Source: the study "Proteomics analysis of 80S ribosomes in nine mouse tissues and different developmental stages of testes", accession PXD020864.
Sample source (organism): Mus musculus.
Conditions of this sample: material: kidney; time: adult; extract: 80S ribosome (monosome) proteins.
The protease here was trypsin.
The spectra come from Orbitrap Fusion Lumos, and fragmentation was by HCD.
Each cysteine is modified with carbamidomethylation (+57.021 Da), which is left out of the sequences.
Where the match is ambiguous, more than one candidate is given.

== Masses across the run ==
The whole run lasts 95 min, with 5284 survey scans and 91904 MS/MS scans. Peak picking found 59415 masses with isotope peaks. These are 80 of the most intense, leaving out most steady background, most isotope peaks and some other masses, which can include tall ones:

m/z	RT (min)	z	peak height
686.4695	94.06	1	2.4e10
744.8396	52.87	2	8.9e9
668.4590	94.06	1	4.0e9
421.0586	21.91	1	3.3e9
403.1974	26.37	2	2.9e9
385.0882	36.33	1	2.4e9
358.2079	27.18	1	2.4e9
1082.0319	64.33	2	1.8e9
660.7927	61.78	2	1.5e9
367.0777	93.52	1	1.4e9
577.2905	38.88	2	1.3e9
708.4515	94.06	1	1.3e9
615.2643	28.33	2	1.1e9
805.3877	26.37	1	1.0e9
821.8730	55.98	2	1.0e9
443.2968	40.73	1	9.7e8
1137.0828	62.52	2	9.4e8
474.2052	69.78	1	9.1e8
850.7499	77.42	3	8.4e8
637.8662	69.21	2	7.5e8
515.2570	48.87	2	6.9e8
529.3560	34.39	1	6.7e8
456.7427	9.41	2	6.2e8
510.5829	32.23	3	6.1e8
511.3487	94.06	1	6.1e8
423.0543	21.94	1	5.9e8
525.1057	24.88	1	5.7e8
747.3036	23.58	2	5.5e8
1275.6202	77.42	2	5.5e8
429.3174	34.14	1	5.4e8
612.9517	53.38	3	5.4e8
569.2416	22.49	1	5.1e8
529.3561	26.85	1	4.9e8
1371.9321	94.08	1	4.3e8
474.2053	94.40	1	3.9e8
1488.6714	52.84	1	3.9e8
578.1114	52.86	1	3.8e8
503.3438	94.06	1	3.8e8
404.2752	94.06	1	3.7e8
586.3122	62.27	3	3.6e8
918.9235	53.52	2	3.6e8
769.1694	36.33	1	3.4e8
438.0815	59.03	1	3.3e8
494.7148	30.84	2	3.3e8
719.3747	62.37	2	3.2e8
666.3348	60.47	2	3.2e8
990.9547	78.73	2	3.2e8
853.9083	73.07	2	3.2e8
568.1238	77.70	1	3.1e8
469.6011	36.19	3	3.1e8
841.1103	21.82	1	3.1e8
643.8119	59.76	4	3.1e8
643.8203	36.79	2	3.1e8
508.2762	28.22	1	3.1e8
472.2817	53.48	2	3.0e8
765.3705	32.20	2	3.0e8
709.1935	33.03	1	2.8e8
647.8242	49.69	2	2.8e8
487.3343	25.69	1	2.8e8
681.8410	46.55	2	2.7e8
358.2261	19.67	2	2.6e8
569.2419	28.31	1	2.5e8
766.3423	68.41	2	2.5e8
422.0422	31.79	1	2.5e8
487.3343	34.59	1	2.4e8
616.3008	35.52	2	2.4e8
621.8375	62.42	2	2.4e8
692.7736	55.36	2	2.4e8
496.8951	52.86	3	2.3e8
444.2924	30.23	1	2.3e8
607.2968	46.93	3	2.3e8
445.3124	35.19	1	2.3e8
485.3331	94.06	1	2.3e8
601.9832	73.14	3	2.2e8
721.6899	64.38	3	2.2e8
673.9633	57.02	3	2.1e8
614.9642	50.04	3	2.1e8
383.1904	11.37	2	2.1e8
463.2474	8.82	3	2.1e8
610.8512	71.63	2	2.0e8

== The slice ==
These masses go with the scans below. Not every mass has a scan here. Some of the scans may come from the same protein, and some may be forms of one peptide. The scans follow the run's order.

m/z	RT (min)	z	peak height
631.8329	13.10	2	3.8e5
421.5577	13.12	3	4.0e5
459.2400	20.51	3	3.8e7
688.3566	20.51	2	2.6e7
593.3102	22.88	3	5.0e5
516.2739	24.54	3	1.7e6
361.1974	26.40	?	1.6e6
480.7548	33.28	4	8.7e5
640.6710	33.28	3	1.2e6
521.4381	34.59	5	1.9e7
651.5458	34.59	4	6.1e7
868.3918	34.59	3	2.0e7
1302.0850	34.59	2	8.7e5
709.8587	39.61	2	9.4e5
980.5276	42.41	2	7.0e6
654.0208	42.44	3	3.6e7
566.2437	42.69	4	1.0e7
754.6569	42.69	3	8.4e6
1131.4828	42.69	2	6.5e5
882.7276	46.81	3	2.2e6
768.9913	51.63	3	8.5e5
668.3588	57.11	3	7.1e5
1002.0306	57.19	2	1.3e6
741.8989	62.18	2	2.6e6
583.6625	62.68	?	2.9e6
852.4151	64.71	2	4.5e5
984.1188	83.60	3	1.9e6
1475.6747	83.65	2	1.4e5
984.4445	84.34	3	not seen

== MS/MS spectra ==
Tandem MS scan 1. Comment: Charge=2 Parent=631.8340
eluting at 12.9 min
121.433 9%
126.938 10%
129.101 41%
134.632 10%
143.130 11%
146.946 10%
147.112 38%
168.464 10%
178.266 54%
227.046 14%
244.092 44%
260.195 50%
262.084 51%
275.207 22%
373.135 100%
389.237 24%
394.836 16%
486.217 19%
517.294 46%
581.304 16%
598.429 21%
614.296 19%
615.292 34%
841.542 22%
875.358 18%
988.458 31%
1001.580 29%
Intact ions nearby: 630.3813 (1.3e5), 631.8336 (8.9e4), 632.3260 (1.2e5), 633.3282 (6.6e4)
Candidates, best first:
1. TCCDKPLLKK 99%
From: Albumin (Alb, P07724)
Peak identities: {"147.112": "y1", "275.207": "y2", "598.429": "y5", "841.542": "y7", "1001.580": "y8", "581.304": "y9(2+)", "262.084": "b2", "875.358": "b7", "988.458": "b8", "129.101": "y1-H2O", "373.135": "b6-NH3(2+)", "486.217": "b8-NH3(2+)"}

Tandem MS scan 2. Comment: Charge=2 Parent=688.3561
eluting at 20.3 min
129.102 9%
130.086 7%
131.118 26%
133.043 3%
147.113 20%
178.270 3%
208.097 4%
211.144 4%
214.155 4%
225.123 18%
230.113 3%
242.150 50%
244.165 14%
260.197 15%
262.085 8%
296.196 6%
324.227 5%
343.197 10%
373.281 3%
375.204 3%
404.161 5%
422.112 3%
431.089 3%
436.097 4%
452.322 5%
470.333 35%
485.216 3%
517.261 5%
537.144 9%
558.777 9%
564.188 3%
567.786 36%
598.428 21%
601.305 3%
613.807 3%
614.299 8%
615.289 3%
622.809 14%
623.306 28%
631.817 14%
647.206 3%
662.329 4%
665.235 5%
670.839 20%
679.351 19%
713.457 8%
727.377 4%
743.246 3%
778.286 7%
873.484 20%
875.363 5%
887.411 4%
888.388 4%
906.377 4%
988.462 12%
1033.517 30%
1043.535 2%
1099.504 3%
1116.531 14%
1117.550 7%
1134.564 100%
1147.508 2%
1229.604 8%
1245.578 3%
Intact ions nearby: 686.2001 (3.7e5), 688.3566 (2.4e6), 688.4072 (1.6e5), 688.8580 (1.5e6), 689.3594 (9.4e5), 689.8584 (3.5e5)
Candidates, best first:
1. LQTCCDKPLLK 99%
From: Albumin (Alb, P07724)
Peak identities: {"147.113": "y1", "260.197": "y2", "373.281": "y3", "470.333": "y4", "598.428": "y5", "713.457": "y6", "873.484": "y7", "1033.517": "y8", "517.261": "y8(2+)", "1134.564": "y9", "567.786": "y9(2+)", "631.817": "y10(2+)", "242.150": "b2", "343.197": "b3", "778.286": "b6", "906.377": "b7", "1229.604": "b10", "129.102": "y1-H2O", "130.086": "y1-NH3", "452.322": "y4-H2O", "558.777": "y9-H2O(2+)", "622.809": "y10-H2O(2+)", "623.306": "y10-NH3(2+)", "225.123": "b2-NH3", "485.216": "b4-H2O", "214.155": "a2", "679.351": "precursor-H2O(2+)", "211.144": "internal PL", "230.113": "internal QT", "262.085": "internal TC", "324.227": "internal PLL", "404.161": "internal CDK", "436.097": "internal CCD", "537.144": "internal TCCD", "564.188": "internal CCDK", "133.043": "immonium C(cam)"}

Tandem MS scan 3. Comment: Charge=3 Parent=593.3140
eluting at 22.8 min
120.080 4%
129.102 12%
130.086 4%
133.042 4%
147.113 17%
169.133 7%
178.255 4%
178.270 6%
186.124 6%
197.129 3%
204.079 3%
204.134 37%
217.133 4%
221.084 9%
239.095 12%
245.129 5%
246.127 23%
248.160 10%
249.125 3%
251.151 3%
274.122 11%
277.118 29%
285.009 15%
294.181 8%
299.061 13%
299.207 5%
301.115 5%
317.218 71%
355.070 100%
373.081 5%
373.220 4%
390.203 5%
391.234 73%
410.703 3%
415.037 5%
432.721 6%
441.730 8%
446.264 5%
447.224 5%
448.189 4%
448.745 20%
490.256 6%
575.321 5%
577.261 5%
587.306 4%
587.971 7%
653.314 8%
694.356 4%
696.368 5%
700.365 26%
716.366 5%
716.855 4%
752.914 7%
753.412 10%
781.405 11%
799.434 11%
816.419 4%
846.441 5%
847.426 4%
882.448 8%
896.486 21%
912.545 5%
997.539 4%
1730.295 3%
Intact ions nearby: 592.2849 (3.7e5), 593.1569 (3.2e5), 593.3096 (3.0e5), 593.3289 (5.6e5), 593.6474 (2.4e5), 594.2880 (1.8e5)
Candidates, best first:
1. CLLHEKTPVSEHVTK 99%
From: Albumin (Alb, P07724)
Peak identities: {"147.113": "y1", "248.160": "y2", "700.365": "y6", "799.434": "y7", "896.486": "y8", "448.745": "y8(2+)", "997.539": "y9", "696.368": "y12(2+)", "752.914": "y13(2+)", "274.122": "b2", "653.314": "b5", "781.405": "b6", "882.448": "b7", "441.730": "b7(2+)", "490.256": "b8(2+)", "716.366": "b12(2+)", "816.419": "b14(2+)", "129.102": "y1-H2O", "130.086": "y1-NH3", "432.721": "b7-H2O(2+)", "133.042": "a1", "246.127": "a2", "753.412": "a6", "587.306": "precursor-H2O(3+)"}

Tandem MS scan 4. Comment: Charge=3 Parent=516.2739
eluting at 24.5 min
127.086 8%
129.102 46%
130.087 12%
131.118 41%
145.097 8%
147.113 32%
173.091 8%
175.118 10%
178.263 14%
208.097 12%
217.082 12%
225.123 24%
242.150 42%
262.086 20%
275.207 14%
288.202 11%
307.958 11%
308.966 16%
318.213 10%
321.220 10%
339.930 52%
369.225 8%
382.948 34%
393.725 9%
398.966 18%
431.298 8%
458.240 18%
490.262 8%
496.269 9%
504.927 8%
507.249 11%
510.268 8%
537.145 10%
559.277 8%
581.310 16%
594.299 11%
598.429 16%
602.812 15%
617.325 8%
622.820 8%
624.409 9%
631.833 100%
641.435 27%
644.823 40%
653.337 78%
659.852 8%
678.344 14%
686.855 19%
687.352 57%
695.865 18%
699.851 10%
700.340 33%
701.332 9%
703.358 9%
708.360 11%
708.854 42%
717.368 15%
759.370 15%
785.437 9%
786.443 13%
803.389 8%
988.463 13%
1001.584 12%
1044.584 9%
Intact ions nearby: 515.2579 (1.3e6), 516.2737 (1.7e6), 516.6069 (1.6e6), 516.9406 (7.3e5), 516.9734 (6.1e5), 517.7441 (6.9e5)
Relative to scan 2, this peptide measures about 171.10 Da heavier. The peaks in common include that scan's b2 and y1. Moved by the same mass, divided by the ion's charge: scan 2's y2 to 431.298 (y3 here), y4 to 641.435 (y5 here), y7 to 1044.584 (y8 here), y8(2+) to 602.812 (y9(2+) here), y9(2+) to 653.337 (y10(2+) here).
Candidates, best first:
1. LQTCCDKPLLK(+43.01)K 80%
From: Albumin (Alb, P07724), if the peptide is right
Peak identities: {"147.113": "y1", "318.213": "y2", "431.298": "y3", "641.435": "y5", "321.220": "y5(2+)", "1044.584": "y8", "602.812": "y9(2+)", "653.337": "y10(2+)", "717.368": "y11(2+)", "242.150": "b2", "129.102": "y1-H2O", "130.087": "y1-NH3", "624.409": "y5-NH3", "594.299": "y9-NH3(2+)", "644.823": "y10-NH3(2+)", "708.360": "y11-H2O(2+)", "708.854": "y11-NH3(2+)", "225.123": "b2-NH3", "510.268": "precursor-H2O(3+)", "537.145": "internal TCCD"}

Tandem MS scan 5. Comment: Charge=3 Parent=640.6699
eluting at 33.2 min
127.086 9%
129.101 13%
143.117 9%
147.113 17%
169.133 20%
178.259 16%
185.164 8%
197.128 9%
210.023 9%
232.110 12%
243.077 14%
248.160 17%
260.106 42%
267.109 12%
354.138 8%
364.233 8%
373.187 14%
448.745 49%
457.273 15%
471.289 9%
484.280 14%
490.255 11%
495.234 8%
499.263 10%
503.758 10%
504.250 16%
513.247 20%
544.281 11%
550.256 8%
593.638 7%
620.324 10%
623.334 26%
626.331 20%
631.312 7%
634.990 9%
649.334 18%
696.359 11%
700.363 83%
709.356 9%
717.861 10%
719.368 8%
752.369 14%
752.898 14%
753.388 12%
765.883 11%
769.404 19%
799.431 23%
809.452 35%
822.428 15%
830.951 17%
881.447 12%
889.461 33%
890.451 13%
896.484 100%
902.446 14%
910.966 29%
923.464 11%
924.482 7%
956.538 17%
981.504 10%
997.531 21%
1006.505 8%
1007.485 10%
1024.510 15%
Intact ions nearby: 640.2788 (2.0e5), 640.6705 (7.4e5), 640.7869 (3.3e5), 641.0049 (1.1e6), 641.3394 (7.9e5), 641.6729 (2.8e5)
Compared with scan 3, the neutral mass is about 142.07 Da heavier. Shared peaks include scan 3's y1, y2, y6, y7, y8, y8(2+) and y9. Shifted by that mass: scan 3's b6 to 923.464 (b7 here), b7 to 1024.510 (b8 here).
Candidates, best first:
1. VCLLHEK(+43.01)TPVSEHVTK 90%
From: Albumin (Alb, P07724)
Peak identities: {"147.113": "y1", "248.160": "y2", "484.280": "y4", "700.363": "y6", "799.431": "y7", "896.484": "y8", "448.745": "y8(2+)", "997.531": "y9", "499.263": "y9(2+)", "649.334": "y11(2+)", "717.861": "y12(2+)", "830.951": "y14(2+)", "910.966": "y15(2+)", "260.106": "b2", "373.187": "b3", "623.334": "b5", "752.369": "b6", "923.464": "b7", "1024.510": "b8", "129.101": "y1-H2O", "490.255": "y9-H2O(2+)", "709.356": "y12-NH3(2+)", "822.428": "y14-NH3(2+)", "902.446": "y15-NH3(2+)", "1006.505": "b8-H2O", "1007.485": "b8-NH3", "503.758": "b8-H2O(2+)", "504.250": "b8-NH3(2+)", "232.110": "a2", "634.990": "precursor-NH3(3+)", "169.133": "internal PV-CO", "197.128": "internal PV", "267.109": "internal HE", "354.138": "internal SEH", "364.233": "internal LLH", "550.256": "internal PVSEH"}

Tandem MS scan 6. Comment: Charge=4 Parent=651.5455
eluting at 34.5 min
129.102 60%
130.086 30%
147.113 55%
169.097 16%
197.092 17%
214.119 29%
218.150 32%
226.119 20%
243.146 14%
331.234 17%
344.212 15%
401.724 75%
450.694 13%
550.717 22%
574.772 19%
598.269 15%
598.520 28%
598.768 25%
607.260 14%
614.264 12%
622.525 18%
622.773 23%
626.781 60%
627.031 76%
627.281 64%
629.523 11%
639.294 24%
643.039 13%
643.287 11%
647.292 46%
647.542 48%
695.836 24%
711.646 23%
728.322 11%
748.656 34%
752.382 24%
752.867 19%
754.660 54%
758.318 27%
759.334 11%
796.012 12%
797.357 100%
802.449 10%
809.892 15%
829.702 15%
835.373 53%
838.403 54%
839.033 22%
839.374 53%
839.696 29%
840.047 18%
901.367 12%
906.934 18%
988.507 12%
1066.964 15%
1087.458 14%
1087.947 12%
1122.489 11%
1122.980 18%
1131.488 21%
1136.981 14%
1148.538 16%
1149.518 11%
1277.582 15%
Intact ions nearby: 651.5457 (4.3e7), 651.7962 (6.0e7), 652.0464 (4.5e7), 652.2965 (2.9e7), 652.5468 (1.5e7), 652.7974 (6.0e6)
Candidates, best first:
1. VNKECCHGDLLECADDRAELAK 99%
From: Albumin (Alb, P07724)
Peak identities: {"147.113": "y1", "218.150": "y2", "331.234": "y3", "344.212": "y6(2+)", "802.449": "y7", "401.724": "y7(2+)", "988.507": "y9", "1148.538": "y10", "574.772": "y10(2+)", "1277.582": "y11", "639.294": "y11(2+)", "695.836": "y12(2+)", "752.382": "y13(2+)", "809.892": "y14(2+)", "838.403": "y15(2+)", "906.934": "y16(2+)", "1066.964": "y18(2+)", "711.646": "y18(3+)", "1131.488": "y19(2+)", "754.660": "y19(3+)", "797.357": "y20(3+)", "598.269": "y20(4+)", "835.373": "y21(3+)", "626.781": "y21(4+)", "214.119": "b2", "550.717": "b9(2+)", "607.260": "b10(2+)", "728.322": "b12(2+)", "901.367": "b15(2+)", "1136.981": "b19(2+)", "758.318": "b19(3+)", "796.012": "b20(3+)", "129.102": "y1-H2O", "130.086": "y1-NH3", "1122.489": "y19-H2O(2+)", "1122.980": "y19-NH3(2+)", "197.092": "b2-NH3", "614.264": "b5-NH3", "647.292": "precursor-NH3(4+)", "243.146": "internal NK", "598.520": "y20(4+) M+1", "598.768": "y20(4+) M+2", "627.031": "y21(4+) M+1", "627.281": "y21(4+) M+2", "647.542": "precursor-NH3(4+) M+1"}

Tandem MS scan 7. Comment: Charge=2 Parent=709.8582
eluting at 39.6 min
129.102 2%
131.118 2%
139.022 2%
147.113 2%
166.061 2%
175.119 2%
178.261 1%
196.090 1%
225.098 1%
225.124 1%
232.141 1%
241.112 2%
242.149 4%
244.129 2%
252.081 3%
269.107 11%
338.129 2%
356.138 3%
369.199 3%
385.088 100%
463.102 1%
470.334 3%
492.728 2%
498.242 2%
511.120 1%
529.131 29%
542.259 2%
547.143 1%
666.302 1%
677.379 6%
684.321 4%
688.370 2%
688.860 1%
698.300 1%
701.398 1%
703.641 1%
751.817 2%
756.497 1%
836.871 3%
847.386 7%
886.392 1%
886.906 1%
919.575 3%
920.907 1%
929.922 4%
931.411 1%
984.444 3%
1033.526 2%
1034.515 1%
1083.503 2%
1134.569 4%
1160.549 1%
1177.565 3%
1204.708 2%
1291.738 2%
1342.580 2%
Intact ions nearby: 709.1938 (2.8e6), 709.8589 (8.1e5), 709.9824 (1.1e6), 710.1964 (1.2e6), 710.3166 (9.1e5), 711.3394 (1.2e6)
Candidates, best first:
1. LQTCCDK(+43.01)PLLK 35%
From: Albumin (Alb, P07724), if the peptide is right
Peak identities: {"147.113": "y1", "470.334": "y4", "1177.565": "y9", "242.149": "b2", "129.102": "y1-H2O", "1160.549": "y9-NH3", "225.124": "b2-NH3"}

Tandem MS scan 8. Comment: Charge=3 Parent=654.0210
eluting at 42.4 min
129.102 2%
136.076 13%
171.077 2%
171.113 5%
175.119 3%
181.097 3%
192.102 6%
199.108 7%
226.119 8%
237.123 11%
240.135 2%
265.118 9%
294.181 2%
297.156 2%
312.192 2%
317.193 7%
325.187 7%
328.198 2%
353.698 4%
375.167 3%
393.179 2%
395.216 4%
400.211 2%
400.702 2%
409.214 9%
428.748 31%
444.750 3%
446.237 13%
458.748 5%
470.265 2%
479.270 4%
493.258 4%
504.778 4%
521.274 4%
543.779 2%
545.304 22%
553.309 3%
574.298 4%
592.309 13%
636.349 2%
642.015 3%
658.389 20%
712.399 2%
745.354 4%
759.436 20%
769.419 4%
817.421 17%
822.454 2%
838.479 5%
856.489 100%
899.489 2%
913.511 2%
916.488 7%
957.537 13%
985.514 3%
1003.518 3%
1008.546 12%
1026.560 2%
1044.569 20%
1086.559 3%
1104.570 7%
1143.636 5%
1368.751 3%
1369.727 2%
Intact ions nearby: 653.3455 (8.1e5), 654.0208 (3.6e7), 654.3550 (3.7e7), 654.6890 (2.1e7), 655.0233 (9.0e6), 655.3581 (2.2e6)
Candidates, best first:
1. YTQKAPQVSTPTLVEAAR 99%
From: Albumin (Alb, P07724)
Peak identities: {"175.119": "y1", "317.193": "y3", "446.237": "y4", "545.304": "y5", "658.389": "y6", "759.436": "y7", "856.489": "y8", "428.748": "y8(2+)", "957.537": "y9", "479.270": "y9(2+)", "1044.569": "y10", "1143.636": "y11", "636.349": "y12(2+)", "1368.751": "y13", "265.118": "b2", "393.179": "b3", "521.274": "b4", "592.309": "b5", "817.421": "b7", "409.214": "b7(2+)", "916.488": "b8", "458.748": "b8(2+)", "1003.518": "b9", "1104.570": "b10", "838.479": "y8-H2O", "470.265": "y9-H2O(2+)", "1026.560": "y10-H2O", "375.167": "b3-H2O", "574.298": "b5-H2O", "400.211": "b7-H2O(2+)", "400.702": "b7-NH3(2+)", "985.514": "b9-H2O", "493.258": "b9-H2O(2+)", "1086.559": "b10-H2O", "543.779": "b10-H2O(2+)", "237.123": "a2", "171.113": "internal TP-CO", "181.097": "internal TP-H2O", "199.108": "internal TP", "226.119": "internal PQ", "294.181": "internal PTL-H2O", "297.156": "internal APQ", "312.192": "internal PTL", "325.187": "internal PQV", "328.198": "internal QKA", "136.076": "immonium Y"}

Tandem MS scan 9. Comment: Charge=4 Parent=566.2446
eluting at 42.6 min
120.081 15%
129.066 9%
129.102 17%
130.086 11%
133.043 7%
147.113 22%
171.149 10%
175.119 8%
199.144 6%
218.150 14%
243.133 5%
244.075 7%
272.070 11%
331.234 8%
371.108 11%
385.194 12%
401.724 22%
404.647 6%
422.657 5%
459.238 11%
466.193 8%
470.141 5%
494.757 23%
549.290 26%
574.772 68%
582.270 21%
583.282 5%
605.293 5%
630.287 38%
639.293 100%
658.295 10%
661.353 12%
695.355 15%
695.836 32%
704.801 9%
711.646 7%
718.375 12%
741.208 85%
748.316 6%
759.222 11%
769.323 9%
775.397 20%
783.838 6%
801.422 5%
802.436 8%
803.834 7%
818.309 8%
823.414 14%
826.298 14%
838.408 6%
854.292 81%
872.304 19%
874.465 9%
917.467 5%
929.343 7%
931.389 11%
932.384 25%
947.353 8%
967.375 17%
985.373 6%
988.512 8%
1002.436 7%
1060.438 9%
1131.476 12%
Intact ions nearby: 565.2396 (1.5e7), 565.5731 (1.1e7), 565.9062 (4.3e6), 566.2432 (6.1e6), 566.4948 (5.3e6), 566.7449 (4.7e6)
Compared with scan 6, the neutral mass is about 341.20 Da lighter. Recurring here: that scan's y7, y7(2+), y9, y10(2+), y11(2+), y12(2+), y15(2+) and y18(3+).
Candidates, best first:
1. ECCHGDLLECADDRAELAK 99%
From: Albumin (Alb, P07724)
Peak identities: {"147.113": "y1", "218.150": "y2", "331.234": "y3", "802.436": "y7", "401.724": "y7(2+)", "917.467": "y8", "459.238": "y8(2+)", "988.512": "y9", "494.757": "y9(2+)", "574.772": "y10(2+)", "639.293": "y11(2+)", "695.836": "y12(2+)", "838.408": "y15(2+)", "658.295": "y17(3+)", "711.646": "y18(3+)", "759.222": "b6", "872.304": "b7", "129.102": "y1-H2O", "130.086": "y1-NH3", "630.287": "y11-H2O(2+)", "272.070": "b2-H2O", "741.208": "b6-H2O", "371.108": "b6-H2O(2+)", "854.292": "b7-H2O", "967.375": "b8-H2O", "1131.476": "precursor(2+)", "243.133": "internal LE", "133.043": "immonium C(cam)"}

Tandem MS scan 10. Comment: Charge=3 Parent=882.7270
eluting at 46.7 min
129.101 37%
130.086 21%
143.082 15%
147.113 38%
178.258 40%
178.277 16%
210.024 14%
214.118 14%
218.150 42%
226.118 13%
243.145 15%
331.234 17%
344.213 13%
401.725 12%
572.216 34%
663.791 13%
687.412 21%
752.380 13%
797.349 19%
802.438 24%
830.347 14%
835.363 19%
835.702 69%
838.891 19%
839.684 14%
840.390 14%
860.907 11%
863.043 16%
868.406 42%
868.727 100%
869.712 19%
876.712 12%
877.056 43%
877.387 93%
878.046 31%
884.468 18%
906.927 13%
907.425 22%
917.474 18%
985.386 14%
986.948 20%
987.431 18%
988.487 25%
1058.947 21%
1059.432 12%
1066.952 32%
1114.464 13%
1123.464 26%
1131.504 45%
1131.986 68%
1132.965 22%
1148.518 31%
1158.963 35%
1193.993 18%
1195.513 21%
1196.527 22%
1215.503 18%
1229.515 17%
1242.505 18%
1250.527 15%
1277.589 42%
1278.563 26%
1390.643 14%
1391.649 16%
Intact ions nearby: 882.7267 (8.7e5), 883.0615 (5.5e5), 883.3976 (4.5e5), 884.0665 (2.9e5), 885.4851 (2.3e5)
Against scan 6, this peptide measures about 43.01 Da heavier. Shared peaks include that scan's y7(2+), y9, y10, y11, y13(2+), y16(2+), y18(2+) and y19(2+). Shifted by that mass, divided by the ion's charge: that scan's b9(2+) to 572.216.
Candidates, best first:
1. (+43.01)-VNKECCHGDLLECADDRAELAK 55%
2. VNK(+43.01)ECCHGDLLECADDRAELAK 30%
From: Albumin (Alb, P07724), if the peptide is right
Peak identities under the best match: {"147.113": "y1", "218.150": "y2", "331.234": "y3", "687.412": "y6", "344.213": "y6(2+)", "802.438": "y7", "401.725": "y7(2+)", "917.474": "y8", "988.487": "y9", "1148.518": "y10", "1277.589": "y11", "1390.643": "y12", "752.380": "y13(2+)", "906.927": "y16(2+)", "986.948": "y17(2+)", "1066.952": "y18(2+)", "1131.504": "y19(2+)", "1195.513": "y20(2+)", "143.082": "b1", "572.216": "b9(2+)", "1250.527": "b21(2+)", "129.101": "y1-H2O", "130.086": "y1-NH3", "876.712": "precursor-H2O(3+)", "877.056": "precursor-NH3(3+)", "877.387": "precursor-NH3(3+) M+1", "907.425": "y16(2+) M+1", "1391.649": "y12 M+1"}

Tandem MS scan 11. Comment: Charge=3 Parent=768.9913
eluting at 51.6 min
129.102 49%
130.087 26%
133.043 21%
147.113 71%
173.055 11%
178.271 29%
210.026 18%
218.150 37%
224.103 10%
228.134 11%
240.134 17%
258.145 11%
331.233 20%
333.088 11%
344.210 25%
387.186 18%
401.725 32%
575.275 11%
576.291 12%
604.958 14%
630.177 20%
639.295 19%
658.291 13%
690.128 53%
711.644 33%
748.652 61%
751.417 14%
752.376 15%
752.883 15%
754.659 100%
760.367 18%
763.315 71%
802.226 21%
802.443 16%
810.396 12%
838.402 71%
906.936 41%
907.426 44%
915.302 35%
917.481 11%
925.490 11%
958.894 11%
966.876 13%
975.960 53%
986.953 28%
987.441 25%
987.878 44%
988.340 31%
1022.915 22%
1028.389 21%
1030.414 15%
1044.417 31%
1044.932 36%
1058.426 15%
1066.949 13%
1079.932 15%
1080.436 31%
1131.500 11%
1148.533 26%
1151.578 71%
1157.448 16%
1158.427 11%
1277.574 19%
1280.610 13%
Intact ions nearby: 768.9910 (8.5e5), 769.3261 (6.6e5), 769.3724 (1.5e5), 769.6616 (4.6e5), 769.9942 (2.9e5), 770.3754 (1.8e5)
Compared with scan 9, the neutral mass is about 43.00 Da heavier. The peaks in common include scan 9's y2, y3, y7, y7(2+), y8, y11(2+), y15(2+) and y18(3+). Shifted by that mass: scan 9's b6 to 802.226, b7 to 915.302.
Candidates, best first:
1. (+43.01)-ECCHGDLLECADDRAELAK 85%
From: Albumin (Alb, P07724)
Peak identities: {"147.113": "y1", "218.150": "y2", "331.233": "y3", "344.210": "y6(2+)", "802.443": "y7", "401.725": "y7(2+)", "917.481": "y8", "1148.533": "y10", "1277.574": "y11", "639.295": "y11(2+)", "752.376": "y13(2+)", "838.402": "y15(2+)", "906.936": "y16(2+)", "604.958": "y16(3+)", "986.953": "y17(2+)", "1066.949": "y18(2+)", "711.644": "y18(3+)", "173.055": "b1", "333.088": "b2", "630.177": "b4", "802.226": "b6", "915.302": "b7", "1028.389": "b8", "1157.448": "b9", "987.878": "b16(2+)", "1044.417": "b17(2+)", "1079.932": "b18(2+)", "129.102": "y1-H2O", "130.087": "y1-NH3", "1131.500": "y10-NH3", "763.315": "precursor-NH3(3+)", "133.043": "immonium C(cam)", "752.883": "y13(2+) M+1", "1080.436": "b18(2+) M+1"}

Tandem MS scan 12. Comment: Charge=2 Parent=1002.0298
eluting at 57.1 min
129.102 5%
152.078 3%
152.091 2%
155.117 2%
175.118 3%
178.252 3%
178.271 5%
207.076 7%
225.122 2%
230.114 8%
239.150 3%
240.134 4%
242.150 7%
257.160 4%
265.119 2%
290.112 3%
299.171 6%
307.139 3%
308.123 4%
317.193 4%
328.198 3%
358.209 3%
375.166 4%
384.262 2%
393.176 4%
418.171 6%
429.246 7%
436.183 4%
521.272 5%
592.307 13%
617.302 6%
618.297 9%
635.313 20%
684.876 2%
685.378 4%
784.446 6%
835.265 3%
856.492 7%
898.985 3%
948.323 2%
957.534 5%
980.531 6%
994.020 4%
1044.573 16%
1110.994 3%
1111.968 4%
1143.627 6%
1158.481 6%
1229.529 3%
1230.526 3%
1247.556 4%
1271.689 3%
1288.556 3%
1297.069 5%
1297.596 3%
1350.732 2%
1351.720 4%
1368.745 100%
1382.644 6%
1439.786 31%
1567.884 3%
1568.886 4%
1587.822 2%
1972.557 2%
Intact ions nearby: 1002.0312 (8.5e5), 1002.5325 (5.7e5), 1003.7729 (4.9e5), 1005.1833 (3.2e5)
Against scan 8, the neutral mass is about 43.00 Da heavier. Recurring here: scan 8's y1, y3, y8, y9, y10, y11 and y13. Shifted by that mass: scan 8's b2 to 308.123, b3 to 436.183, b5 to 635.313.
Candidates, best first:
1. (+43.01)-YTQKAPQVSTPTLVEAAR 90%
From: Albumin (Alb, P07724)
Peak identities: {"175.118": "y1", "317.193": "y3", "856.492": "y8", "957.534": "y9", "1044.573": "y10", "1143.627": "y11", "1271.689": "y12", "1368.745": "y13", "684.876": "y13(2+)", "1439.786": "y14", "1567.884": "y15", "784.446": "y15(2+)", "898.985": "y17(2+)", "207.076": "b1", "308.123": "b2", "436.183": "b3", "635.313": "b5", "1350.732": "y13-H2O", "1351.720": "y13-NH3", "290.112": "b2-H2O", "418.171": "b3-H2O", "617.302": "b5-H2O", "618.297": "b5-NH3", "230.114": "internal TQ", "257.160": "internal QK", "328.198": "internal QKA", "358.209": "internal TQK", "429.246": "internal TQKA", "685.378": "y13(2+) M+1", "1568.886": "y15 M+1"}

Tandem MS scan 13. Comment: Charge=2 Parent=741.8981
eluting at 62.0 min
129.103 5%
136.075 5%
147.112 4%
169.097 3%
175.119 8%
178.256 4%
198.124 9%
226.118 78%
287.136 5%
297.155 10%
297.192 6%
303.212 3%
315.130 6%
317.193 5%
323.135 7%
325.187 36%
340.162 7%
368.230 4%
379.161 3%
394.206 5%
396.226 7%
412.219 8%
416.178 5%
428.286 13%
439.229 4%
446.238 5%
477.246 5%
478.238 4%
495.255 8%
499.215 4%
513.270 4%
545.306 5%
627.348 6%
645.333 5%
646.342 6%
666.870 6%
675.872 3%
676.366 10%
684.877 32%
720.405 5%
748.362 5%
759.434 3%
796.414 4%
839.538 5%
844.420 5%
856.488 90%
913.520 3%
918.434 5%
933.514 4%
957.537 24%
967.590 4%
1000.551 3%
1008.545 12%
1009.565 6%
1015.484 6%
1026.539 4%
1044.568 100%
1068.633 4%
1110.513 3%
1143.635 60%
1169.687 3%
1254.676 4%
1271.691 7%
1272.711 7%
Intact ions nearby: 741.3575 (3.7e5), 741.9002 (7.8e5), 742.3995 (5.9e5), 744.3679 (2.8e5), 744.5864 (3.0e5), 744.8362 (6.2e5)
Relative to scan 12, this peptide measures about 520.26 Da lighter. Shared peaks include that scan's y1, y3, y8, y9, y10, y11, y12 and y13(2+).
Candidates, best first:
1. (+43.01)-APQVSTPTLVEAAR 85%
From: Albumin (Alb, P07724)
Peak identities: {"175.119": "y1", "317.193": "y3", "446.238": "y4", "545.306": "y5", "759.434": "y7", "856.488": "y8", "957.537": "y9", "1044.568": "y10", "1143.635": "y11", "1271.691": "y12", "684.877": "y13(2+)", "340.162": "b3", "439.229": "b4", "1254.676": "y12-NH3", "627.348": "y12-H2O(2+)", "675.872": "y13-H2O(2+)", "676.366": "y13-NH3(2+)", "323.135": "b3-NH3", "198.124": "internal PQ-CO", "226.118": "internal PQ", "325.187": "internal PQV", "412.219": "internal PQVS", "513.270": "internal PQVST"}

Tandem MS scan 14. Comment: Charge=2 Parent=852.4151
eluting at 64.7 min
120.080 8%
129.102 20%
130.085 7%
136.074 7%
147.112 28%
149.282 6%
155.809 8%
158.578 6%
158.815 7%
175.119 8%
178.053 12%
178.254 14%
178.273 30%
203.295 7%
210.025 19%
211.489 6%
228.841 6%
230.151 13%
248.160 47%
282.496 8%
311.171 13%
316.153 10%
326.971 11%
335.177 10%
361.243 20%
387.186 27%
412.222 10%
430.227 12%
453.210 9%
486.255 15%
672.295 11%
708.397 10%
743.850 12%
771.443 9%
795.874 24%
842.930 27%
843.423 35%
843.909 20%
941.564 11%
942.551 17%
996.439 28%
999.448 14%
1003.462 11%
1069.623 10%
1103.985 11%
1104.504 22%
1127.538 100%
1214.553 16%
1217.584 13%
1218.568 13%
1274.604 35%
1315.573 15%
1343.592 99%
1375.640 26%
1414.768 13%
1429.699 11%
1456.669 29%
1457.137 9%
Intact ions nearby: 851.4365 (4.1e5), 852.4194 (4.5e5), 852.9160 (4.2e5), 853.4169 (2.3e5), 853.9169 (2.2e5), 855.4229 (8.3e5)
Candidates, best first:
1. LSQTFPNADFAEITK with a sodium ion in place of a proton (+21.982 Da) (unlocalised) 90%
From: Albumin (Alb, P07724)
Peak identities: {"147.112": "y1", "248.160": "y2", "361.243": "y3", "708.397": "y6", "1127.538": "y10", "1274.604": "y11", "1375.640": "y12", "795.874": "y14(2+)", "430.227": "b4", "996.439": "b9", "1214.553": "b11", "1343.592": "b12", "1456.669": "b13", "129.102": "y1-H2O", "130.085": "y1-NH3", "230.151": "y2-H2O", "743.850": "y13-NH3(2+)", "311.171": "b3-H2O", "412.222": "b4-H2O", "843.423": "precursor-H2O(2+)", "843.909": "precursor-NH3(2+)", "120.080": "immonium F"}

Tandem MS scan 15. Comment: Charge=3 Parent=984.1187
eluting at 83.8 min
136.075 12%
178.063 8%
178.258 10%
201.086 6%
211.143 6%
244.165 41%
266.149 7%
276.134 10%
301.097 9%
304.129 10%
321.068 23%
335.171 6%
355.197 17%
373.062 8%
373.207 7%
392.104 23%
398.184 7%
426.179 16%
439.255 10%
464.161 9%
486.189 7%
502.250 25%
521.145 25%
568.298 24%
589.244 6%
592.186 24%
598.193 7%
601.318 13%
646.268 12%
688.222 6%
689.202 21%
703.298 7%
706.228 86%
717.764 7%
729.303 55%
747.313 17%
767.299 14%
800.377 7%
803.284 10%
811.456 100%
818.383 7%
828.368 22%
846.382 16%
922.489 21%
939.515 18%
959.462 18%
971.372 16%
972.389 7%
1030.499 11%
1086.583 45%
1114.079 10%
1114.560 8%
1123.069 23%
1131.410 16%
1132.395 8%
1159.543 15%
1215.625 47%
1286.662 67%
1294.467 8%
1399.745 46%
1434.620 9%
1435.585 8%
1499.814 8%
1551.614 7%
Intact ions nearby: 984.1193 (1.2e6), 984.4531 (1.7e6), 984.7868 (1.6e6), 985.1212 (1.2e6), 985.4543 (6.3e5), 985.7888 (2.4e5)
Candidates, best first:
1. CCAEANPPACYGTVLAEFQPLVEEPK 99%
From: Albumin (Alb, P07724)
Peak identities: {"244.165": "y2", "373.207": "y3", "502.250": "y4", "601.318": "y5", "811.456": "y7", "939.515": "y8", "1086.583": "y9", "1215.625": "y10", "1286.662": "y11", "1399.745": "y12", "1123.069": "y20(2+)", "321.068": "b2", "392.104": "b3", "521.145": "b4", "592.186": "b5", "706.228": "b6", "803.284": "b7", "971.372": "b9", "1131.410": "b10", "1294.467": "b11", "1551.614": "b14", "355.197": "y3-H2O", "922.489": "y8-NH3", "1114.560": "y20-NH3(2+)", "688.222": "b6-H2O", "689.202": "b6-NH3", "201.086": "internal AE", "211.143": "internal PL", "266.149": "internal PPA", "276.134": "internal FQ", "426.179": "internal PPAC", "439.255": "internal PLVE", "568.298": "internal PLVEE", "589.244": "internal PPACY", "646.268": "internal PPACYG", "136.075": "immonium Y"}

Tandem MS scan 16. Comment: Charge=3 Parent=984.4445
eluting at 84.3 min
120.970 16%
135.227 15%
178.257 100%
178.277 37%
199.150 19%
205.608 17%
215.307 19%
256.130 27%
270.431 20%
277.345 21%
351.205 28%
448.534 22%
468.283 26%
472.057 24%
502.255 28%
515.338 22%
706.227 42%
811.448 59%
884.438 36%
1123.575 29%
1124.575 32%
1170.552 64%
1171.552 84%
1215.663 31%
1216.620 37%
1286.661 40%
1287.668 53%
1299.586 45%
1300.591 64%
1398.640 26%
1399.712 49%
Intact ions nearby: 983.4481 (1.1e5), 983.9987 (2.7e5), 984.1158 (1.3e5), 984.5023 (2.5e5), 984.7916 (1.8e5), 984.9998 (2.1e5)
Against scan 15, the neutral mass is about 0.98 Da heavier. Recurring here: scan 15's b6, y4 and y7. Moved by the same mass, divided by the ion's charge: that scan's y10 to 1216.620, y11 to 1287.668, y20(2+) to 1123.575.
Candidates, best first:
1. CCAEANPPACYGTVLAEFQ(+0.98)PLVEEPK 55%
From: Albumin (Alb, P07724), if the peptide is right
Peak identities: {"502.255": "y4", "811.448": "y7", "1216.620": "y10", "1287.668": "y11", "1123.575": "y20(2+)", "706.227": "b6", "1171.552": "y21-H2O(2+)"}

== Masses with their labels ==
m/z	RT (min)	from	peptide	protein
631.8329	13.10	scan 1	TCCDKPLLKK	Alb
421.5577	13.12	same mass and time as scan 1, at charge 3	TCCDKPLLKK	Alb
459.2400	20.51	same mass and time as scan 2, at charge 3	LQTCCDKPLLK	Alb
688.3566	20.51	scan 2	LQTCCDKPLLK	Alb
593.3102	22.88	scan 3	CLLHEKTPVSEHVTK	Alb
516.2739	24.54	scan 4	LQTCCDKPLLK(+43.01)K (uncertain)	Alb, if the peptide is right
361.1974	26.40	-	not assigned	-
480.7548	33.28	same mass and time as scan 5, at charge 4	VCLLHEK(+43.01)TPVSEHVTK	Alb
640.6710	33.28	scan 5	VCLLHEK(+43.01)TPVSEHVTK	Alb
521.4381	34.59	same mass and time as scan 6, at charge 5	VNKECCHGDLLECADDRAELAK	Alb
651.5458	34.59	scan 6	VNKECCHGDLLECADDRAELAK	Alb
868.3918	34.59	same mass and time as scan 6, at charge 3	VNKECCHGDLLECADDRAELAK	Alb
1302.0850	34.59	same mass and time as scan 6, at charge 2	VNKECCHGDLLECADDRAELAK	Alb
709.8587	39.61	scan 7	LQTCCDK(+43.01)PLLK (only a guess)	Alb, if the peptide is right
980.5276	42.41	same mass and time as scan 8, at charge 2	YTQKAPQVSTPTLVEAAR	Alb
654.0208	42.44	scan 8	YTQKAPQVSTPTLVEAAR	Alb
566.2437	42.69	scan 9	ECCHGDLLECADDRAELAK	Alb
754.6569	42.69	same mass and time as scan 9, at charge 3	ECCHGDLLECADDRAELAK	Alb
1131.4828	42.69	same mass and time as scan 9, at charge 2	ECCHGDLLECADDRAELAK	Alb
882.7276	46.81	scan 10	(+43.01)-VNKECCHGDLLECADDRAELAK (uncertain)	Alb, if the peptide is right
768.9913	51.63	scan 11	(+43.01)-ECCHGDLLECADDRAELAK	Alb
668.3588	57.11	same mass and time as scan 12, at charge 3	(+43.01)-YTQKAPQVSTPTLVEAAR	Alb
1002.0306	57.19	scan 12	(+43.01)-YTQKAPQVSTPTLVEAAR	Alb
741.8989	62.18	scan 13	(+43.01)-APQVSTPTLVEAAR	Alb
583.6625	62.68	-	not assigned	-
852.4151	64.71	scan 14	LSQTFPNADFAEITK, carrying a sodium ion in place of a proton (+21.982 Da) at an undetermined site	Alb
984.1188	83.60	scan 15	CCAEANPPACYGTVLAEFQPLVEEPK	Alb
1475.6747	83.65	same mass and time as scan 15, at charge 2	CCAEANPPACYGTVLAEFQPLVEEPK	Alb
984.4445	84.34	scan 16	CCAEANPPACYGTVLAEFQ(+0.98)PLVEEPK (uncertain)	Alb, if the peptide is right

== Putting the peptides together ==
- Scans 1, 2, 3, 5, 6, 8, 9, 11, 12, 13, 14 and 15: 10 peptides of Albumin (Alb, P07724). These scans cover residues 243-257, 265-286, 299-310, 384-409, 435-452 and 484-499 of its 608 residues. Scans 4, 7, 10 and 16 may belong here too.